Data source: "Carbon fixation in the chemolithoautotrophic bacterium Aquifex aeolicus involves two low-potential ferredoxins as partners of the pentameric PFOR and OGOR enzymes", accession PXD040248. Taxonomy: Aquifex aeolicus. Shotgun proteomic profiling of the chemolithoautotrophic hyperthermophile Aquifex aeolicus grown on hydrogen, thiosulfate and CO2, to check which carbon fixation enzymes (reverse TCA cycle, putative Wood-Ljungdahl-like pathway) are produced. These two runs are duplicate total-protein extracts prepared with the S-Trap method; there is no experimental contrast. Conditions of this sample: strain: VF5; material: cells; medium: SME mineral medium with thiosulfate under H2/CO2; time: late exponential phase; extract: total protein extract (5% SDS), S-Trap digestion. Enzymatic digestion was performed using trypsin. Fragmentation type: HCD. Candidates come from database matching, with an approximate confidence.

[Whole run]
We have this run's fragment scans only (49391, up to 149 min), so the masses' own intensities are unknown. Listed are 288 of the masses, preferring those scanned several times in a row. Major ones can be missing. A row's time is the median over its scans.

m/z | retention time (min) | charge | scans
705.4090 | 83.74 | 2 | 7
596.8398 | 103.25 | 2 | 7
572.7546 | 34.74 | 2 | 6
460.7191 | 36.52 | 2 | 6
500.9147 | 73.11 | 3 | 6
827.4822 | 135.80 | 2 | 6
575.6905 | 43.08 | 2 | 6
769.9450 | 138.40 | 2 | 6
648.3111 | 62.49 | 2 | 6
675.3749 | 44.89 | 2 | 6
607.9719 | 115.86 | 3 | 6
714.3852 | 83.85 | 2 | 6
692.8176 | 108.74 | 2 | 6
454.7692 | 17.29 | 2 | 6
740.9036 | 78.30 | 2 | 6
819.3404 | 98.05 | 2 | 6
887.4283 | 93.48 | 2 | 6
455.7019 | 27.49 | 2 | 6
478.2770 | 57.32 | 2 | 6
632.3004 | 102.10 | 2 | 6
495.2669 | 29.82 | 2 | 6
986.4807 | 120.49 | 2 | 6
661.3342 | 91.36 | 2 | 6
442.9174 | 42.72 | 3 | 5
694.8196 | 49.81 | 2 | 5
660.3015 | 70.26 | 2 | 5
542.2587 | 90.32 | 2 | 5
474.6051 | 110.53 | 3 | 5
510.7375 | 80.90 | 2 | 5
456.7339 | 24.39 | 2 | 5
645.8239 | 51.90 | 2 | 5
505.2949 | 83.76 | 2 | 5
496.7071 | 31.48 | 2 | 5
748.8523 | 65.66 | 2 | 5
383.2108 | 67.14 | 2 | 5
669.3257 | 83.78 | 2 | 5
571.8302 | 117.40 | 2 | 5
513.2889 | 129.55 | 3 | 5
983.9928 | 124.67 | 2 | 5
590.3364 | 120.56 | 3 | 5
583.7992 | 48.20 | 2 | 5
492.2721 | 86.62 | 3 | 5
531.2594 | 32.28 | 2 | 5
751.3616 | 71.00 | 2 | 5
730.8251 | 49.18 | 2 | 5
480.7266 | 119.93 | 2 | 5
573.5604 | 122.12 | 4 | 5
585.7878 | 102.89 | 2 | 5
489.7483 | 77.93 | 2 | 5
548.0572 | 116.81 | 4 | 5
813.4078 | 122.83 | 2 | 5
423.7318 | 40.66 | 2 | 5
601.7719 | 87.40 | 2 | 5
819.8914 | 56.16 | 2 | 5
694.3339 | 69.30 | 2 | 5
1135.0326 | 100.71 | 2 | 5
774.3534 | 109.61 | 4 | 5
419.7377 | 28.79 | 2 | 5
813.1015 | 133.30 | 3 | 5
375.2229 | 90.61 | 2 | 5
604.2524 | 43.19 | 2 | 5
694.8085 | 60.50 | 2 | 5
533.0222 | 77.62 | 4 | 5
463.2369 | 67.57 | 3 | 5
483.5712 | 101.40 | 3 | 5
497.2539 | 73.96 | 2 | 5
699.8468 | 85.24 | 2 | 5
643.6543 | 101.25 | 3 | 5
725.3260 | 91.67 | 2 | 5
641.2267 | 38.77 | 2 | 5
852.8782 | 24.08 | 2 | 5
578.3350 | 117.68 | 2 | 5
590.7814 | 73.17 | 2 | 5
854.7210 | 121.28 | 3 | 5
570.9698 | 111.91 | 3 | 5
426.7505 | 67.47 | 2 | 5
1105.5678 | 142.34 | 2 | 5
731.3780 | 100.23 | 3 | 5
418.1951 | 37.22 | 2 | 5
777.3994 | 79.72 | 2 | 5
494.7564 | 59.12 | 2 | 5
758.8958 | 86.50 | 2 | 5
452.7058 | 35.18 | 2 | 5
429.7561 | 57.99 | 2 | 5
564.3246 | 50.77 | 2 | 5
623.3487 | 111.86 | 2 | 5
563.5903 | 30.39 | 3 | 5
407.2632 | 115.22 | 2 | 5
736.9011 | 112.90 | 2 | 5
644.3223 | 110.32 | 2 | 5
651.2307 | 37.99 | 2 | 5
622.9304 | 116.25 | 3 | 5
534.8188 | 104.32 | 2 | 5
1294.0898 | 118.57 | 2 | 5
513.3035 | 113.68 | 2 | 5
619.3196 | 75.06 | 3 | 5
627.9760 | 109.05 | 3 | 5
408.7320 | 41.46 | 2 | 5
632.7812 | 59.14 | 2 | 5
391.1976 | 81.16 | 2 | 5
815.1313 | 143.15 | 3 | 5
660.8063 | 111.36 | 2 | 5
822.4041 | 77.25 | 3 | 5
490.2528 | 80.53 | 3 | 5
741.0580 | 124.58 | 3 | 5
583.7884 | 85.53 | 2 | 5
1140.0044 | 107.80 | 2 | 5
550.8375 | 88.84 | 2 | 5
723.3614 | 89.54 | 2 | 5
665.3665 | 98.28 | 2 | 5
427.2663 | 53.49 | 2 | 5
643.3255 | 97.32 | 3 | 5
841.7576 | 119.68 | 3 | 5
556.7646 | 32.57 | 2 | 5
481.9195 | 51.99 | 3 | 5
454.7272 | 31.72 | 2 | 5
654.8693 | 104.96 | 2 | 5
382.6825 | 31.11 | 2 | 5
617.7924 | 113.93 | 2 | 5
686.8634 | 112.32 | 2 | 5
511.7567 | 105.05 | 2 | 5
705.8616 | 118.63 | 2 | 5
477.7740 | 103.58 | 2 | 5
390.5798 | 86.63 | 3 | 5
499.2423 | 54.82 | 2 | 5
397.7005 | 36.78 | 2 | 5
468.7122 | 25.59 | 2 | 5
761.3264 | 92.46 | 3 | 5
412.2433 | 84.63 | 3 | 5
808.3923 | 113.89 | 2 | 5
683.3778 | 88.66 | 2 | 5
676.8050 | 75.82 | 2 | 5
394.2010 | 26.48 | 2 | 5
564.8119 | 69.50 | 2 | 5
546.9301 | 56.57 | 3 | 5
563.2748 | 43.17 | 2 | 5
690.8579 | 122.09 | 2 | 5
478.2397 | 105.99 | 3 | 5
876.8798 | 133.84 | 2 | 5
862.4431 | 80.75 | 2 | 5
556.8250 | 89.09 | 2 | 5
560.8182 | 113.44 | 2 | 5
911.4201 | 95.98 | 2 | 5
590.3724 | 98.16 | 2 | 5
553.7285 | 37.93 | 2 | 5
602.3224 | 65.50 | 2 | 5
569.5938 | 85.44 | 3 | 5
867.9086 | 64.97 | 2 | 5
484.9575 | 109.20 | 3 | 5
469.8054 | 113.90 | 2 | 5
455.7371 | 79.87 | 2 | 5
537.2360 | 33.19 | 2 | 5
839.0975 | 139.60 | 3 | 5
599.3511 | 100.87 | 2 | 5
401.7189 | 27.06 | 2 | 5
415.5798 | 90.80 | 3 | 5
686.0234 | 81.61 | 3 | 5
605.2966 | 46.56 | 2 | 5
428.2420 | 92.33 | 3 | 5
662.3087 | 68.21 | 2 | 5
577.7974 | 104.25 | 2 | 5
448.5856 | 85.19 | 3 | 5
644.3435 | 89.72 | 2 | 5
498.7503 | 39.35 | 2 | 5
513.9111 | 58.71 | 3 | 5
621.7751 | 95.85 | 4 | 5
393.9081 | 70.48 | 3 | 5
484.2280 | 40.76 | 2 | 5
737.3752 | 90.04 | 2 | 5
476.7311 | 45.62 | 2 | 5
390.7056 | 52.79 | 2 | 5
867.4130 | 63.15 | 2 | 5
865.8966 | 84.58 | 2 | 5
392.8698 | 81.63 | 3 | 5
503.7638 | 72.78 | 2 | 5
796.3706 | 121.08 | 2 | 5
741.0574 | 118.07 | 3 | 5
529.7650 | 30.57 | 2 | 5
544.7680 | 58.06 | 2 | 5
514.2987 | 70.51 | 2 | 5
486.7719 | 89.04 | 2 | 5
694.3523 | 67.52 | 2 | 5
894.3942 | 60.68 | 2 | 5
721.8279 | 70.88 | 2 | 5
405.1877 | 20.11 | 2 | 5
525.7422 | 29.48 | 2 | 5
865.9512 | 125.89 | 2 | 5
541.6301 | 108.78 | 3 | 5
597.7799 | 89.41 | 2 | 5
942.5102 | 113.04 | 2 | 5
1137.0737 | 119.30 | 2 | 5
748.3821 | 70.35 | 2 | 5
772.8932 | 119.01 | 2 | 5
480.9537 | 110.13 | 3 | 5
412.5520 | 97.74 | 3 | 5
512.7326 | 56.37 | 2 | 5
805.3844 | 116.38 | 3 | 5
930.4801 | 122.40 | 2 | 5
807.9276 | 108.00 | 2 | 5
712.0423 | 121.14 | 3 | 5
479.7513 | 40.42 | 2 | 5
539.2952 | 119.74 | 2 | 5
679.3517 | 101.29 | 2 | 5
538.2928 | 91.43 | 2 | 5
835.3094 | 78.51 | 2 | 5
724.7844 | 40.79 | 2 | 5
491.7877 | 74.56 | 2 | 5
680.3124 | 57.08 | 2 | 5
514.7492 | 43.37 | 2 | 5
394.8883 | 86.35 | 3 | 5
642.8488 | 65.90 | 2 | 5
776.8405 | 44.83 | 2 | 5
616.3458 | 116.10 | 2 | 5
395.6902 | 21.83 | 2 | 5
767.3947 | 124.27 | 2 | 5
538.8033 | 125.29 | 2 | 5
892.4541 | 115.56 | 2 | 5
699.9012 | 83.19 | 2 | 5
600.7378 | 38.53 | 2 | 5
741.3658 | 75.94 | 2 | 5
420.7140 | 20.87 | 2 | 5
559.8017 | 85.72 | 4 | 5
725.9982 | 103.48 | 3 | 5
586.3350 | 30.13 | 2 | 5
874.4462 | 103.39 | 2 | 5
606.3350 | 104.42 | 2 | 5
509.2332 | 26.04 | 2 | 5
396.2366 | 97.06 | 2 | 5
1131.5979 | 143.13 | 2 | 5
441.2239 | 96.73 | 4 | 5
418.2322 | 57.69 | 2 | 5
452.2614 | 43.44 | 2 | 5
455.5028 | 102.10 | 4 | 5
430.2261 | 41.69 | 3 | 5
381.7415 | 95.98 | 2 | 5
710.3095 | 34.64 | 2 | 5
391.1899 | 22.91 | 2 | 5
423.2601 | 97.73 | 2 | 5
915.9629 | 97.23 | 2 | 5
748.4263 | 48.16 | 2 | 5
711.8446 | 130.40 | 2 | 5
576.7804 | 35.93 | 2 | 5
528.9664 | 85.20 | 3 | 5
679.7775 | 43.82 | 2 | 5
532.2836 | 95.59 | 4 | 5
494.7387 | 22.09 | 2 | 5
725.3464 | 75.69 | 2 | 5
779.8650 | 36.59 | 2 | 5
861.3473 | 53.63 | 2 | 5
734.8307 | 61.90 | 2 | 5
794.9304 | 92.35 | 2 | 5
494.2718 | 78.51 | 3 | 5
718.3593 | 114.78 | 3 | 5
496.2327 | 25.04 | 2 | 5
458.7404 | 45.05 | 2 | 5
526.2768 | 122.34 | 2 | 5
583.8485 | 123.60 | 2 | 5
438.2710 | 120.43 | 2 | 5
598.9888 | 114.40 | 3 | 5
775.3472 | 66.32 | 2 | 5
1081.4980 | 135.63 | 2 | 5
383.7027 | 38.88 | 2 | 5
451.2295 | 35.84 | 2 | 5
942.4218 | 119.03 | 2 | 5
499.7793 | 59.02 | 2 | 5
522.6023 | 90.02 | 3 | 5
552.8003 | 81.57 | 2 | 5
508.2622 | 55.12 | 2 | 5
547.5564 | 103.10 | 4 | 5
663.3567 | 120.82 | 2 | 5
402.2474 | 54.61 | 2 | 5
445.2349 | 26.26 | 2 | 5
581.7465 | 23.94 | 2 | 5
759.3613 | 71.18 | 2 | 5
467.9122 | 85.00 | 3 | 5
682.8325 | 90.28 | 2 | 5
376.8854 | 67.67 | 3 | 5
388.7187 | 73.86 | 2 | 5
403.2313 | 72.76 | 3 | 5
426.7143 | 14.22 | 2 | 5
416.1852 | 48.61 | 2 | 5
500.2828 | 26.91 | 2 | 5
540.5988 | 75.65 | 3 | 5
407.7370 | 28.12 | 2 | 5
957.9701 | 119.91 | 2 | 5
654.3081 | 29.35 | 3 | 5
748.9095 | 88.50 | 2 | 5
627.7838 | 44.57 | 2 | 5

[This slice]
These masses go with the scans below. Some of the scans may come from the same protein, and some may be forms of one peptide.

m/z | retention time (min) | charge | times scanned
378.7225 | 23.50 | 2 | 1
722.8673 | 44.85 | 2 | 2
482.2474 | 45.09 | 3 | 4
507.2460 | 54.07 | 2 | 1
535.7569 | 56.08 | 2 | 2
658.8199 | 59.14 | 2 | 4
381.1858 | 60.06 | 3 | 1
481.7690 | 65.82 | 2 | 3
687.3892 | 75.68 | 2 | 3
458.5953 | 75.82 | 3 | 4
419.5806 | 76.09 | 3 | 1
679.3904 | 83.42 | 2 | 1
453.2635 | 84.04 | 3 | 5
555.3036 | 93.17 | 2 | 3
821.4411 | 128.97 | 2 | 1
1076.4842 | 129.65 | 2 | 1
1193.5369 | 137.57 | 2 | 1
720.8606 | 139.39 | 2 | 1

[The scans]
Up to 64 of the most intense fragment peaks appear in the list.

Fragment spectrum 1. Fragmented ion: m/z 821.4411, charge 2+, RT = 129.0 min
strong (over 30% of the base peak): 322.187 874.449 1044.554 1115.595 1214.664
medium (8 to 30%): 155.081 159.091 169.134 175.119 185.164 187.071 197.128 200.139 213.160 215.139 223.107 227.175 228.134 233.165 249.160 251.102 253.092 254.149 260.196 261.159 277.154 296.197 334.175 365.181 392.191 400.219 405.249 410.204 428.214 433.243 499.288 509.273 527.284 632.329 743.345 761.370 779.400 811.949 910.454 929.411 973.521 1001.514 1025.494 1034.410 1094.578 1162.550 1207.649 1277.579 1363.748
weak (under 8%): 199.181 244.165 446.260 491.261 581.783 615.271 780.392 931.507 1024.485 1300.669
Interpretation: SSGPVVAAVLEGEDAIK - very strong
Annotation:
- 254.15: internal GPV
- 260.20: y2
- 296.20: internal PVV
- 400.22: a5
- 410.20: b5-H2O
- 428.21: b5
- 446.26: y4
- 499.29: a6
- 509.27: b6-H2O
- 527.28: b6
- 632.33: y6
- 761.37: y7
- 874.45: y8
- 973.52: y9
- 1044.55: y10
- 1115.60: y11
- 1214.66: y12

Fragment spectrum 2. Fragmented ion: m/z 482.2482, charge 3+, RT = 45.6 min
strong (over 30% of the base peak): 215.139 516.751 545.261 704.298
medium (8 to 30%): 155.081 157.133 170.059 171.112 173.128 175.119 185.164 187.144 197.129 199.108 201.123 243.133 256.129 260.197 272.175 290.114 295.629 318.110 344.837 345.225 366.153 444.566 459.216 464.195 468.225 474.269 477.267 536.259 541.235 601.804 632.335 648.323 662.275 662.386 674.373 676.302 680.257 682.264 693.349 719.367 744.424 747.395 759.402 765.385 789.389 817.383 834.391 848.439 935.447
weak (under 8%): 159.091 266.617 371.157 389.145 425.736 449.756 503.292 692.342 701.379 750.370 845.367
Interpretation: EIIGPTDSEEARK - very strong
Annotation:
- 215.14: a2
- 243.13: b2
- 256.13: internal GPT
- 371.16: internal GPTD
- 459.22: y8-H2O++
- 468.23: y8++
- 503.29: y4
- 516.75: y9++
- 536.26: y10-H2O++
- 545.26: y10++
- 601.80: y11++
- 632.34: y5
- 719.37: y6
- 834.39: y7
- 935.45: y8

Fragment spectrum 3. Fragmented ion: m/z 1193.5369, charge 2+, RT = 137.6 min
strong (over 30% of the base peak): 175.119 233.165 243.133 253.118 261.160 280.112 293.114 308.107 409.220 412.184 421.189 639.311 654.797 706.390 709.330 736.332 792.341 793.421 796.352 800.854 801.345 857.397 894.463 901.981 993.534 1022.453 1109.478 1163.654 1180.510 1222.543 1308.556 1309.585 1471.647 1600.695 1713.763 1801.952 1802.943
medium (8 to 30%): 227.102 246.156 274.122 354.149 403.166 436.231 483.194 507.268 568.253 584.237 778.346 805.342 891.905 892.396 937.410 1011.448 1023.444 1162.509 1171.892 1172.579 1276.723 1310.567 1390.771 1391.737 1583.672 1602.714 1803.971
Interpretation: NAIHASDSPESAQYEIC(cam)FIFS - very strong
Annotation:
- 253.12: y2
- 403.17: internal EIC(cam)
- 409.22: internal IHAS
- 421.19: internal IC(cam)F
- 436.23: b4
- 507.27: b5
- 654.80: b13++
- 709.33: b7
- 736.33: b14++
- 778.35: b8-H2O
- 792.34: b15-NH3++
- 796.35: b8
- 800.85: b15++
- 857.40: b16++
- 937.41: b17++
- 1022.45: b10
- 1109.48: b11
- 1162.51: b12-H2O
- 1180.51: b12
- 1308.56: b13
- 1471.65: b14
- 1583.67: b15-NH3
- 1600.70: b15
- 1713.76: b16

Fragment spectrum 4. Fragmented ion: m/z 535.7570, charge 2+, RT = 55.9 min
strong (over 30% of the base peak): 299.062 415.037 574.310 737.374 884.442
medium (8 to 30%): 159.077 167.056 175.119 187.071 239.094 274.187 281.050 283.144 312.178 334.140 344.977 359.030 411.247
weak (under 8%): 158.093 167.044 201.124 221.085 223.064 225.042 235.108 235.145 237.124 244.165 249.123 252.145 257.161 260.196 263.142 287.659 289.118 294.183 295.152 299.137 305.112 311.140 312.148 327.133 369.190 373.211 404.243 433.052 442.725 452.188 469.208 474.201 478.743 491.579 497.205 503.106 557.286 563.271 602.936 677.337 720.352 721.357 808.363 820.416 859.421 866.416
Interpretation: GEFYYVHR - very strong
Annotation:
- 158.09: y1-NH3
- 159.08: a2
- 175.12: y1
- 187.07: b2
- 235.15: internal YV-CO
- 263.14: internal YV
- 283.14: internal FY-CO
- 287.66: y4++
- 295.15: y2-NH3
- 299.14: internal YY-CO
- 311.14: internal FY
- 312.18: y2
- 327.13: internal YY
- 334.14: b3
- 369.19: y5++
- 411.25: y3
- 442.73: y6++
- 469.21: a4
- 474.20: internal FYY
- 497.21: b4
- 557.29: y4-NH3
- 574.31: y4
- 720.35: y5-NH3
- 737.37: y5
- 884.44: y6

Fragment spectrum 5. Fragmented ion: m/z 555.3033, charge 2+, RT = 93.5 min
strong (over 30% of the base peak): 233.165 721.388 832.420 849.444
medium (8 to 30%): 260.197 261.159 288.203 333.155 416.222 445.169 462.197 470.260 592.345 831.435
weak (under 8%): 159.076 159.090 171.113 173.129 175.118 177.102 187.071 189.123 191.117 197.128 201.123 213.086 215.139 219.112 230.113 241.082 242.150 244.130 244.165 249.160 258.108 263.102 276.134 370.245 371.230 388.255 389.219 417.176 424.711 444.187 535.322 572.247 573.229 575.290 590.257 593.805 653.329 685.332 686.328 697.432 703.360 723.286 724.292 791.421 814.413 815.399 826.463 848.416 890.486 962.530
Interpretation: FIQEGFQIK - very strong
Annotation:
- 159.08: internal EG-CO
- 187.07: internal EG
- 230.11: internal QE-CO
- 233.17: a2
- 242.15: internal IQ
- 258.11: internal QE
- 260.20: y2
- 261.16: b2
- 276.13: internal FQ
- 333.16: internal GFQ
- 370.25: y3-H2O
- 371.23: y3-NH3
- 388.26: y3
- 389.22: b3
- 416.22: y7-H2O++
- 462.20: internal QEGF
- 535.32: y4
- 592.35: y5
- 721.39: y6
- 831.44: y7-H2O
- 832.42: y7-NH3
- 849.44: y7
- 962.53: y8

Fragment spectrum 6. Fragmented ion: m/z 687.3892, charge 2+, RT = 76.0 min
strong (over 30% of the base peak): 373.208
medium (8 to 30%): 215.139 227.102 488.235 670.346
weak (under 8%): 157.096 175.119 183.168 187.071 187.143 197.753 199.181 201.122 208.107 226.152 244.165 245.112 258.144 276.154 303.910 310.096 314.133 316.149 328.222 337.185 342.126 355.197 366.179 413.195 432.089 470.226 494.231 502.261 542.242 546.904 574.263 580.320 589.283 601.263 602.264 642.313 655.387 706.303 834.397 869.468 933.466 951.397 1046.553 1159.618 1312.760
Interpretation: TLIIVKPDAM(ox)EK - very strong
Annotation:
- 187.14: a2
- 215.14: b2
- 258.14: y2-H2O
- 276.15: y2
- 328.22: b3
- 494.23: y4
- 580.32: y10++
- 655.39: precursor-CH4SO++
- 706.30: y6
- 834.40: y7
- 869.47: y8-CH4SO
- 933.47: y8
- 1046.55: y9

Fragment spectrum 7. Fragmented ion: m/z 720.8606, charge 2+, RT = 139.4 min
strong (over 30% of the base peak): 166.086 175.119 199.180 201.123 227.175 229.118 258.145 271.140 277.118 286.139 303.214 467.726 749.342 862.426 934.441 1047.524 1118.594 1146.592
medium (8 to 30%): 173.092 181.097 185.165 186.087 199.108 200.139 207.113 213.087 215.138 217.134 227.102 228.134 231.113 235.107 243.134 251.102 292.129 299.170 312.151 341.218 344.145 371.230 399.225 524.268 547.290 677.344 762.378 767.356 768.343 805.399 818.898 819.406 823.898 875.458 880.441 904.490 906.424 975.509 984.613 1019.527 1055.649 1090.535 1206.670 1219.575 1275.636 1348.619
Interpretation: ERPFFQELVEF - very strong
Annotation:
- 166.09: y1
- 277.12: y2-H2O
- 467.73: b7++
- 524.27: b8++
- 677.34: b5
- 762.38: internal PFFQEL
- 805.40: b6
- 934.44: b7
- 1019.53: a8
- 1047.52: b8
- 1118.59: a9
- 1146.59: b9
- 1275.64: b10

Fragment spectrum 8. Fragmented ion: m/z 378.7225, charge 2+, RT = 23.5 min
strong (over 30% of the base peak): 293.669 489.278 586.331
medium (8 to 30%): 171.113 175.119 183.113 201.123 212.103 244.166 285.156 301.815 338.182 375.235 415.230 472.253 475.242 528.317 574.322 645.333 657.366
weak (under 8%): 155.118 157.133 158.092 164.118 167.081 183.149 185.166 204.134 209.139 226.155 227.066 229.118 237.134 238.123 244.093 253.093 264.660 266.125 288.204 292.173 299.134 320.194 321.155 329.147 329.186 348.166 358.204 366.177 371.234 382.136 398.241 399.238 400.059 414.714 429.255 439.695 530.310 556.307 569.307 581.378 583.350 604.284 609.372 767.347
Interpretation: VAPNSIR - very strong
Annotation:
- 158.09: y1-NH3
- 171.11: b2
- 175.12: y1
- 183.11: internal SI-H2O
- 201.12: internal SI
- 212.10: internal PN
- 285.16: y5-NH3++
- 288.20: y2
- 293.67: y5++
- 299.13: internal PNS
- 329.19: y6++
- 358.20: y3-NH3
- 375.24: y3
- 472.25: y4-NH3
- 489.28: y4
- 569.31: y5-NH3
- 586.33: y5
- 657.37: y6

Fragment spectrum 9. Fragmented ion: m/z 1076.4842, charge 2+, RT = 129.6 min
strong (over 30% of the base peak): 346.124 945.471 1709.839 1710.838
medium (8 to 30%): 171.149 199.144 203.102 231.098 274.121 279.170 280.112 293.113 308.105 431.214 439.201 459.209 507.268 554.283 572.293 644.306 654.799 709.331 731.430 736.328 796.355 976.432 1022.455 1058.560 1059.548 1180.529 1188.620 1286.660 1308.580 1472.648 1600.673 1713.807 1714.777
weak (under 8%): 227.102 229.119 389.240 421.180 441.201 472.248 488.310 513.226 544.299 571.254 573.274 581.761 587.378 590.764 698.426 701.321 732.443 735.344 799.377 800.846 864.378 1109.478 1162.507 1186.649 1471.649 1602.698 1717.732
Relative to scan 3, the neutral mass is about 234.11 Da lighter. The peaks in common include scan 3's b11, b12, b13, b13++, b14, b14++, b15 and b15++.
Interpretation: NAIHASDSPESAQYEIC(cam)FI - very strong
Annotation:
- 279.17: y2
- 439.20: y3
- 507.27: b5
- 581.76: b12-H2O++
- 590.76: b12++
- 654.80: b13++
- 709.33: b7
- 736.33: b14++
- 796.36: b8
- 800.85: b15++
- 1022.46: b10
- 1109.48: b11
- 1162.51: b12-H2O
- 1180.53: b12
- 1308.58: b13
- 1471.65: b14
- 1472.65: b14 isotope
- 1600.67: b15

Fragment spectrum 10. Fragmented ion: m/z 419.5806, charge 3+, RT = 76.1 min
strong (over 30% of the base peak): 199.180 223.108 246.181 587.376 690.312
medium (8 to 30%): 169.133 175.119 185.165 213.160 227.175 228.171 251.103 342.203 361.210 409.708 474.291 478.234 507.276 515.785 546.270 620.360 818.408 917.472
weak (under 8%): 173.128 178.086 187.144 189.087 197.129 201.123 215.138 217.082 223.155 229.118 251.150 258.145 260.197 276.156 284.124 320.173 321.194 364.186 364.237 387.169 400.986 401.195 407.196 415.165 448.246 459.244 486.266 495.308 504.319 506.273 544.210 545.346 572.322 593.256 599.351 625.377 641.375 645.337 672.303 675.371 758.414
Interpretation: LIIVKPDAMEK - very strong
Annotation:
- 199.18: a2
- 227.18: b2
- 258.15: y2-H2O
- 276.16: y2
- 284.12: internal PDA
- 401.20: y7-NH3++
- 407.20: y3
- 409.71: y7++
- 415.17: internal PDAM
- 459.24: y8++
- 478.23: y4
- 507.28: y9-NH3++
- 515.79: y9++
- 544.21: internal PDAME
- 572.32: y10++
- 593.26: y5
- 672.30: y6-H2O
- 690.31: y6
- 818.41: y7
- 917.47: y8

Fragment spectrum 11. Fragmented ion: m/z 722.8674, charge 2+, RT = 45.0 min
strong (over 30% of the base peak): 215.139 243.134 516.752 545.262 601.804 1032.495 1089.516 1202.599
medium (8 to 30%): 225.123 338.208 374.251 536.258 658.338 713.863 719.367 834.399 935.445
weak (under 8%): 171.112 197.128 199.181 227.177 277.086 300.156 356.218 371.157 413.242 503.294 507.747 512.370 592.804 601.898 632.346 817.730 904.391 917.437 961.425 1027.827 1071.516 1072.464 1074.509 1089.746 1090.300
The same neutral mass as scan 2, in a different charge state. The peaks in common include that scan's b2, y4, y6, y7, y8, y9++, y10++ and y11++.
Interpretation: EIIGPTDSEEARK - very strong
Annotation:
- 171.11: internal IG
- 199.18: internal II-CO
- 215.14: a2
- 225.12: b2-H2O
- 227.18: internal II
- 243.13: b2
- 338.21: b3-H2O
- 356.22: b3
- 371.16: internal GPTD
- 374.25: y3
- 413.24: b4
- 503.29: y4
- 507.75: y9-H2O++
- 516.75: y9++
- 536.26: y10-H2O++
- 545.26: y10++
- 592.80: y11-H2O++
- 601.80: y11++
- 713.86: precursor-H2O++
- 719.37: y6
- 834.40: y7
- 917.44: y8-H2O
- 935.45: y8
- 1032.50: y9
- 1071.52: y10-H2O
- 1089.52: y10
- 1202.60: y11

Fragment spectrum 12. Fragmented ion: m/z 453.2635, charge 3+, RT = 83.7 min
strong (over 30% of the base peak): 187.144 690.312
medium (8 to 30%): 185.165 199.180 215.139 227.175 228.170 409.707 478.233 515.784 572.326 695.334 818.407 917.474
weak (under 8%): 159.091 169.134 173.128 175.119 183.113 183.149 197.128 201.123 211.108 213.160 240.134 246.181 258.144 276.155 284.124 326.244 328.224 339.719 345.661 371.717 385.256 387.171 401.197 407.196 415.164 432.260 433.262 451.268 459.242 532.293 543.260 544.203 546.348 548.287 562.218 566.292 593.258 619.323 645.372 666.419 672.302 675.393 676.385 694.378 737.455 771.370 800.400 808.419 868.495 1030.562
Against scan 6, this peptide measures about 16.00 Da lighter. Shared peaks include that scan's b2, b3 and y2. Shifted by that mass: that scan's y4 to 478.23, y6 to 690.31, y7 to 818.41, y8 to 917.47, y9 to 1030.56.
Interpretation: TLIIVKPDAMEK - very strong
Annotation:
- 185.17: internal IV-CO
- 187.14: a2
- 197.13: b2-H2O
- 199.18: internal LI-CO
- 213.16: internal IV
- 215.14: b2
- 227.18: internal LI
- 228.17: internal VK
- 258.14: y2-H2O
- 276.16: y2
- 284.12: internal PDA
- 326.24: internal IIV
- 328.22: b3
- 345.66: y6++
- 401.20: y7-NH3++
- 407.20: y3
- 409.71: y7++
- 415.16: internal PDAM
- 432.26: b8-NH3++
- 459.24: y8++
- 478.23: y4
- 515.78: y9++
- 544.20: internal PDAME
- 572.33: y10++
- 593.26: y5
- 672.30: y6-H2O
- 690.31: y6
- 800.40: y7-H2O
- 818.41: y7
- 917.47: y8
- 1030.56: y9

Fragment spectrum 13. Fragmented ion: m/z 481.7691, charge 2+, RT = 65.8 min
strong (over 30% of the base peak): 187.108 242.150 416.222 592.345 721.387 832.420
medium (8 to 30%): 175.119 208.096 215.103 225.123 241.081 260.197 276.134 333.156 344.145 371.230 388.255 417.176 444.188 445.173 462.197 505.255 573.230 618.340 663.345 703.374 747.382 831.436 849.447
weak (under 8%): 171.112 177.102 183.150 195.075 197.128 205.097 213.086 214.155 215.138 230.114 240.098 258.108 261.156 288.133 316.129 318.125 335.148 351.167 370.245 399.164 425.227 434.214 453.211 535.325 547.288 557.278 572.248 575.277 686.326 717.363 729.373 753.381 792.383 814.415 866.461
Compared with scan 5, the neutral mass is about 147.07 Da lighter. Recurring here: scan 5's y2, y3, y4, y5, y6 and y7. Moved by the same mass: that scan's b3 to 242.15 (b2 here).
Interpretation: IQEGFQIK - very strong
Annotation:
- 177.10: internal GF-CO
- 205.10: internal GF
- 214.16: a2
- 225.12: b2-NH3
- 230.11: internal QE-CO
- 240.10: internal QE-H2O
- 242.15: b2
- 258.11: internal QE
- 260.20: y2
- 276.13: internal FQ
- 333.16: internal GFQ
- 370.25: y3-H2O
- 371.23: y3-NH3
- 388.26: y3
- 416.22: y7-H2O++
- 425.23: y7++
- 462.20: internal QEGF
- 535.33: y4
- 547.29: a5
- 575.28: b5
- 592.35: y5
- 703.37: y6-H2O
- 721.39: y6
- 831.44: y7-H2O
- 832.42: y7-NH3
- 849.45: y7

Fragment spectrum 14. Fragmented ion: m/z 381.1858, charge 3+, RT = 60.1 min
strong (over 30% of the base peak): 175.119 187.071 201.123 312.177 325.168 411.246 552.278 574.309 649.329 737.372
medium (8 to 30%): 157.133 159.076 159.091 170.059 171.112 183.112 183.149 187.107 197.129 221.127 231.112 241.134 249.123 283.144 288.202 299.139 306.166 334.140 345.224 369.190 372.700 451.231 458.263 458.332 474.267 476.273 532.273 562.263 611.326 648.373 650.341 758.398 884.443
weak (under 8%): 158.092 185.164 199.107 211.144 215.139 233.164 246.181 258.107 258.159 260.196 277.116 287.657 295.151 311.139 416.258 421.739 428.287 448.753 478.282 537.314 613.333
Compared with scan 4, this peptide measures about 71.04 Da heavier. Shared peaks include that scan's y1, y2, y3, y4, y4++, y5, y5++ and y6. Moved by the same mass: that scan's b2 to 258.11 (b3 here).
Interpretation: AGEFYYVHR - very strong
Annotation:
- 158.09: y1-NH3
- 175.12: y1
- 258.11: b3
- 287.66: y4++
- 295.15: y2-NH3
- 312.18: y2
- 334.14: internal GEF
- 369.19: y5++
- 411.25: y3
- 574.31: y4
- 737.37: y5
- 884.44: y6

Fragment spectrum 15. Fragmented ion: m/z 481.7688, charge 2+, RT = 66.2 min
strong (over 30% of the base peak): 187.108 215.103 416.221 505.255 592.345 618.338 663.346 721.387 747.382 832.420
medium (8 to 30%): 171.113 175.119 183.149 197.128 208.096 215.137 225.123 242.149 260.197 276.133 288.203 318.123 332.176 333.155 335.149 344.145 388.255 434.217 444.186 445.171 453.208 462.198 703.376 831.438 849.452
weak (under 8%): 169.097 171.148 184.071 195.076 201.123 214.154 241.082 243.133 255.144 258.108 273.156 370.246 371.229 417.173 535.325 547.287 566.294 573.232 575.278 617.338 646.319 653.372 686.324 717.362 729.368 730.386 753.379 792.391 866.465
The same precursor as scan 13 and at about the same time. The peaks in common include scan 13's b2, b5, y2, y3, y4, y5, y6 and y7.
Interpretation: IQEGFQIK - very strong
Annotation:
- 214.15: a2
- 225.12: b2-NH3
- 242.15: b2
- 260.20: y2
- 333.16: internal GFQ
- 370.25: y3-H2O
- 371.23: y3-NH3
- 388.26: y3
- 416.22: y7-H2O++
- 462.20: internal QEGF
- 535.33: y4
- 547.29: a5
- 575.28: b5
- 592.35: y5
- 703.38: y6-H2O
- 721.39: y6
- 831.44: y7-H2O
- 832.42: y7-NH3
- 849.45: y7

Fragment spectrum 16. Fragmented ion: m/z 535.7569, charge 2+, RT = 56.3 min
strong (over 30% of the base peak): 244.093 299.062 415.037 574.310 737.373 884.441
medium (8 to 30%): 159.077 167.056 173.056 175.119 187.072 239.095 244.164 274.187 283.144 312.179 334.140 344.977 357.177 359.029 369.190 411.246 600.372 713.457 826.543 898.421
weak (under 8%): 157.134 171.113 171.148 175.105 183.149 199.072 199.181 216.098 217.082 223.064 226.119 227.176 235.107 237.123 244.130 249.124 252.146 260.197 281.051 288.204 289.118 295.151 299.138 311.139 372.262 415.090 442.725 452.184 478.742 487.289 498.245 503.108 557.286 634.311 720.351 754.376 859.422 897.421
Same precursor as scan 4 and at about the same time. Shared peaks include scan 4's y1, y2, y3, y4, y5, y5++, y6 and y6++.
Interpretation: GEFYYVHR - very strong
Annotation:
- 159.08: a2
- 175.12: y1
- 187.07: b2
- 283.14: internal FY-CO
- 295.15: y2-NH3
- 311.14: internal FY
- 312.18: y2
- 334.14: b3
- 369.19: y5++
- 411.25: y3
- 442.73: y6++
- 498.25: y7-H2O++
- 557.29: y4-NH3
- 574.31: y4
- 720.35: y5-NH3
- 737.37: y5
- 884.44: y6

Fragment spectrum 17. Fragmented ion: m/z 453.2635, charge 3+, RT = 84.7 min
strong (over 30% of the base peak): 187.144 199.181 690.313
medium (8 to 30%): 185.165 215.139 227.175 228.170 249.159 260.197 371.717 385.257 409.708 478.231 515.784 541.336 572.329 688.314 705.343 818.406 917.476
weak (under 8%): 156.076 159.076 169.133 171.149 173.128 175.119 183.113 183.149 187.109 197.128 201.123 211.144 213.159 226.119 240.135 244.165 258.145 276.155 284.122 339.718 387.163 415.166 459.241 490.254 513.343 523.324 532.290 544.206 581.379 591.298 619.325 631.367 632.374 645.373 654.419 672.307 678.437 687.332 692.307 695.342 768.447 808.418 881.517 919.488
The same precursor as scan 12. The peaks in common include scan 12's y4, y6, y7, y7++, y8, y8++, y9++ and y10++.
Interpretation: TLIIVKPDAMEK - very strong
Annotation:
- 185.17: internal IV-CO
- 187.14: a2
- 197.13: b2-H2O
- 199.18: internal LI-CO
- 213.16: internal IV
- 215.14: b2
- 227.18: internal LI
- 228.17: internal VK
- 258.15: y2-H2O
- 276.16: y2
- 284.12: internal PDA
- 409.71: y7++
- 415.17: internal PDAM
- 459.24: y8++
- 478.23: y4
- 515.78: y9++
- 544.21: internal PDAME
- 572.33: y10++
- 672.31: y6-H2O
- 690.31: y6
- 818.41: y7
- 917.48: y8
Further peaks fit a co-eluting peptide: KILEGLNTDDLK [z=3] - y2 260.20, y4 490.25, b5 541.34, y5 591.30, b6 654.42, y6 705.34

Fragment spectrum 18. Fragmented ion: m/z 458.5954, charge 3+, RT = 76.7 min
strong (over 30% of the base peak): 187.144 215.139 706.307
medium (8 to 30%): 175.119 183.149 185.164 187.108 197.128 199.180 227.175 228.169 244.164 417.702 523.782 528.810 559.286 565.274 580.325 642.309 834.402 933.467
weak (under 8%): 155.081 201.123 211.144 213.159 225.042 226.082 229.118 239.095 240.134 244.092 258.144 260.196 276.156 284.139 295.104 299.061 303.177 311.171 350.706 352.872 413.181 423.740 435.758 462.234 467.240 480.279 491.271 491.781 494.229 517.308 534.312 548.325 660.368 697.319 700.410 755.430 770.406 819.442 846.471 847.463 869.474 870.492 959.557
The same neutral mass as scan 6, in a different charge state. The peaks in common include that scan's b2, y2, y4, y6, y7, y8 and y10++.
Interpretation: TLIIVKPDAM(ox)EK - very strong
Annotation:
- 185.16: internal IV-CO
- 187.14: a2
- 197.13: b2-H2O
- 199.18: internal LI-CO
- 213.16: internal IV
- 215.14: b2
- 227.18: internal LI
- 228.17: internal VK
- 258.14: y2-H2O
- 276.16: y2
- 417.70: y7++
- 467.24: y8++
- 491.78: y9-CH4SO++
- 494.23: y4
- 523.78: y9++
- 548.33: y10-CH4SO++
- 580.33: y10++
- 642.31: y6-CH4SO
- 706.31: y6
- 770.41: y7-CH4SO
- 834.40: y7
- 869.47: y8-CH4SO
- 933.47: y8

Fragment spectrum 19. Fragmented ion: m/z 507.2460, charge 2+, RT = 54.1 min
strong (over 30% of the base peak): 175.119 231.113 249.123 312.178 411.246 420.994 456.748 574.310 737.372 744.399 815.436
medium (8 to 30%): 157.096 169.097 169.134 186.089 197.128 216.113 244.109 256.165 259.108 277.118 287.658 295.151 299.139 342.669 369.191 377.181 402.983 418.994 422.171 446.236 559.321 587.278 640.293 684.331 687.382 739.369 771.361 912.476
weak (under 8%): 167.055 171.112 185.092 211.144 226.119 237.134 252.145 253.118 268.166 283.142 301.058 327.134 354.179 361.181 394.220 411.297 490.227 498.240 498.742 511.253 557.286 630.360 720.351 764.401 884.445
Compared with scan 16, the neutral mass is about 57.02 Da lighter. The peaks in common include scan 16's y1, y2, y3, y4, y5, y5++ and y6. Shifted by that mass: scan 16's b3 to 277.12 (b2 here).
Interpretation: EFYYVHR - very strong
Annotation:
- 175.12: y1
- 237.13: internal VH
- 249.12: a2
- 259.11: b2-H2O
- 277.12: b2
- 287.66: y4++
- 295.15: y2-NH3
- 299.14: internal YY-CO
- 312.18: y2
- 327.13: internal YY
- 369.19: y5++
- 394.22: y3-NH3
- 411.25: y3
- 422.17: b3-H2O
- 498.24: precursor-H2O++
- 498.74: precursor-H2O++ isotope
- 557.29: y4-NH3
- 574.31: y4
- 720.35: y5-NH3
- 737.37: y5
- 884.45: y6

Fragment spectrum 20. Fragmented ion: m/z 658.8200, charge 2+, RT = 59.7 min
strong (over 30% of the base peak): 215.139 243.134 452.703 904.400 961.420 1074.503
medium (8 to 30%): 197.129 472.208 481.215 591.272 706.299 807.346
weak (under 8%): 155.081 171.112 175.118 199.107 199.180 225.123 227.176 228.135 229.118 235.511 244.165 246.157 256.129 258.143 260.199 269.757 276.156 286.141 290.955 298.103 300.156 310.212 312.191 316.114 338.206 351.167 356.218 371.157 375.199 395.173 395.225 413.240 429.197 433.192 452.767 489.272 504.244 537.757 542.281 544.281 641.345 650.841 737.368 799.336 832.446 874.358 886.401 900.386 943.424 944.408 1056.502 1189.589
Against scan 11, the neutral mass is about 128.09 Da lighter. The peaks in common include scan 11's b2, b3 and b4. Shifted by that mass: that scan's y3 to 246.16 (y2 here), y4 to 375.20 (y3 here), y6 to 591.27 (y5 here), y7 to 706.30 (y6 here), y8 to 807.35 (y7 here).
Interpretation: EIIGPTDSEEAR - very strong
Annotation:
- 155.08: internal GP
- 171.11: internal IG
- 175.12: y1
- 199.11: internal PT
- 199.18: internal II-CO
- 215.14: a2
- 225.12: b2-H2O
- 227.18: internal II
- 243.13: b2
- 246.16: y2
- 256.13: internal GPT
- 338.21: b3-H2O
- 356.22: b3
- 371.16: internal GPTD
- 375.20: y3
- 395.17: y7-H2O++
- 395.23: b4-H2O
- 413.24: b4
- 452.70: y8++
- 472.21: y9-H2O++
- 481.22: y9++
- 504.24: y4
- 537.76: y10++
- 591.27: y5
- 706.30: y6
- 807.35: y7
- 904.40: y8
- 961.42: y9
- 1056.50: y10-H2O
- 1074.50: y10

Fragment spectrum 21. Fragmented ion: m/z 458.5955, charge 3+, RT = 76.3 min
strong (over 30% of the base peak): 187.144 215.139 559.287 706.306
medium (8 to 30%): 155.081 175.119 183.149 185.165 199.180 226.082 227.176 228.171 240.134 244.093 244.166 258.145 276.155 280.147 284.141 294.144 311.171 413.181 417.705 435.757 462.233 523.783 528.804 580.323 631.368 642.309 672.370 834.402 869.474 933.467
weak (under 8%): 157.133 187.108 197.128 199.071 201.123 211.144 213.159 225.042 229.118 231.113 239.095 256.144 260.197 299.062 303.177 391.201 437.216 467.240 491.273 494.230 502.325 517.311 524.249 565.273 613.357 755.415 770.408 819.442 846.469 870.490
The same precursor as scan 18 and at about the same time. The peaks in common include scan 18's y4, y6, y7, y7++, y8, y8++, y9++ and y10++.
Interpretation: TLIIVKPDAM(ox)EK - very strong
Annotation:
- 187.14: a2
- 197.13: b2-H2O
- 215.14: b2
- 258.15: y2-H2O
- 276.16: y2
- 417.71: y7++
- 467.24: y8++
- 494.23: y4
- 523.78: y9++
- 580.32: y10++
- 642.31: y6-CH4SO
- 706.31: y6
- 770.41: y7-CH4SO
- 834.40: y7
- 869.47: y8-CH4SO
- 933.47: y8

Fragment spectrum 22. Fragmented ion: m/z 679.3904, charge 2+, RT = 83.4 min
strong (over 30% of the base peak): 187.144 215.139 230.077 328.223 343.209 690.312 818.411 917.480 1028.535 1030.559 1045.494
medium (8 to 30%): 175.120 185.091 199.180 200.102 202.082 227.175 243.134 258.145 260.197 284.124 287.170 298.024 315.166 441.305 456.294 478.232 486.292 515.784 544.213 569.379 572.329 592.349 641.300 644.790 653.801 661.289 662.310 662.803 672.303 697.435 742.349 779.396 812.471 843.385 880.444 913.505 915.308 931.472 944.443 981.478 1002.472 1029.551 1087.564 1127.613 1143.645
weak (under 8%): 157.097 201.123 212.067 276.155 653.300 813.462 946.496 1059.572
The same neutral mass as scan 12, in a different charge state and at about the same time. The peaks in common include scan 12's y2, y4, y6, y7, y8, y9, y9++ and y10++.
Interpretation: TLIIVKPDAMEK - very strong
Annotation:
- 187.14: a2
- 199.18: internal LI-CO
- 215.14: b2
- 227.18: internal LI
- 258.15: y2-H2O
- 276.16: y2
- 284.12: internal PDA
- 328.22: b3
- 441.31: b4
- 478.23: y4
- 515.78: y9++
- 572.33: y10++
- 672.30: y6-H2O
- 690.31: y6
- 818.41: y7
- 917.48: y8
- 1030.56: y9
- 1143.65: y10
Further peaks fit a co-eluting peptide: SGGLTTTTAEM(ox)FK [z=2] - b3 202.08, b4 315.17, y5 641.30, y6 742.35, y8 944.44, y9 1045.49

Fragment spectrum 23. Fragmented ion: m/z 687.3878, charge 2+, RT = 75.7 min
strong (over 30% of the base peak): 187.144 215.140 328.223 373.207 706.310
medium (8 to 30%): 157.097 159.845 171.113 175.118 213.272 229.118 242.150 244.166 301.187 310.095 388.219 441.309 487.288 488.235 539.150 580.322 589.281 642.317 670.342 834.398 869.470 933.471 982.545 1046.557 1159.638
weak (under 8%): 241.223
The same precursor as scan 6 and at about the same time. Shared peaks include scan 6's b2, b3, y6, y7, y8, y9 and y10++.
Interpretation: TLIIVKPDAM(ox)EK - strong
Annotation:
- 187.14: a2
- 215.14: b2
- 328.22: b3
- 441.31: b4
- 580.32: y10++
- 706.31: y6
- 834.40: y7
- 869.47: y8-CH4SO
- 933.47: y8
- 1046.56: y9
- 1159.64: y10

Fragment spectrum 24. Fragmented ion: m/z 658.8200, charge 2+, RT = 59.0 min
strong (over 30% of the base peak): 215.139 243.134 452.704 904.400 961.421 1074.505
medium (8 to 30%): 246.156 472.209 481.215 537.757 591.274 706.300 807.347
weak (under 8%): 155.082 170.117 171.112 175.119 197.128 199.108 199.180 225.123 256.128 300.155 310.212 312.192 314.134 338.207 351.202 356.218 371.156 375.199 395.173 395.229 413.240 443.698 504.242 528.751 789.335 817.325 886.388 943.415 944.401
Same precursor as scan 20. Recurring here: scan 20's y6, y7, y8, y8++, y9, y9++, y10 and y10++.
Interpretation: EIIGPTDSEEAR - very strong
Annotation:
- 155.08: internal GP
- 171.11: internal IG
- 175.12: y1
- 199.11: internal PT
- 215.14: a2
- 225.12: b2-H2O
- 243.13: b2
- 246.16: y2
- 256.13: internal GPT
- 314.13: internal PTD
- 338.21: b3-H2O
- 356.22: b3
- 371.16: internal GPTD
- 375.20: y3
- 395.17: y7-H2O++
- 395.23: b4-H2O
- 413.24: b4
- 443.70: y8-H2O++
- 452.70: y8++
- 472.21: y9-H2O++
- 481.22: y9++
- 504.24: y4
- 528.75: y10-H2O++
- 537.76: y10++
- 591.27: y5
- 706.30: y6
- 789.34: y7-H2O
- 807.35: y7
- 886.39: y8-H2O
- 904.40: y8
- 943.42: y9-H2O
- 944.40: y9-NH3
- 961.42: y9
- 1074.51: y10

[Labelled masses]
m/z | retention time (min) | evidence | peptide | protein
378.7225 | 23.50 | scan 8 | VAPNSIR | ndk
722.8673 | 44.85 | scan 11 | EIIGPTDSEEARK | ndk
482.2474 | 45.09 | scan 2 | EIIGPTDSEEARK | ndk
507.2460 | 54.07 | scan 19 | EFYYVHR | ndk
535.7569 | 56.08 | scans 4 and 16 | GEFYYVHR | ndk
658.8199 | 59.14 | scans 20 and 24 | EIIGPTDSEEAR | ndk
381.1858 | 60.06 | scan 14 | AGEFYYVHR | ndk
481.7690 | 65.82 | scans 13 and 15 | IQEGFQIK | ndk
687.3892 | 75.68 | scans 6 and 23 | TLIIVKPDAM(ox)EK | ndk
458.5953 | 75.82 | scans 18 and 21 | TLIIVKPDAM(ox)EK | ndk
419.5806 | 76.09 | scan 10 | LIIVKPDAMEK | ndk
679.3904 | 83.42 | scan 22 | TLIIVKPDAMEK | ndk
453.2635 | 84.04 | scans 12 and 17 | TLIIVKPDAMEK | ndk
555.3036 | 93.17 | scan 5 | FIQEGFQIK | ndk
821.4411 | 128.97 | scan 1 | SSGPVVAAVLEGEDAIK | ndk
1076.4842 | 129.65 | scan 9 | NAIHASDSPESAQYEIC(cam)FI | ndk
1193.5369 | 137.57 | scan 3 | NAIHASDSPESAQYEIC(cam)FIFS | ndk
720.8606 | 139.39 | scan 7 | ERPFFQELVEF | ndk

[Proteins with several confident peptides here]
- Scans 1, 2, 3, 4, 5, 6, 7, 8, 9, 10, 11, 12, 13, 14, 15, 16, 17, 18, 19, 20, 21, 22, 23 and 24: 14 peptides of Nucleoside diphosphate kinase (ndk, O67528). These scans cover residues 6-17, 27-35, 47-66, 68-84, 88-107 and 117-137 of its 142 residues.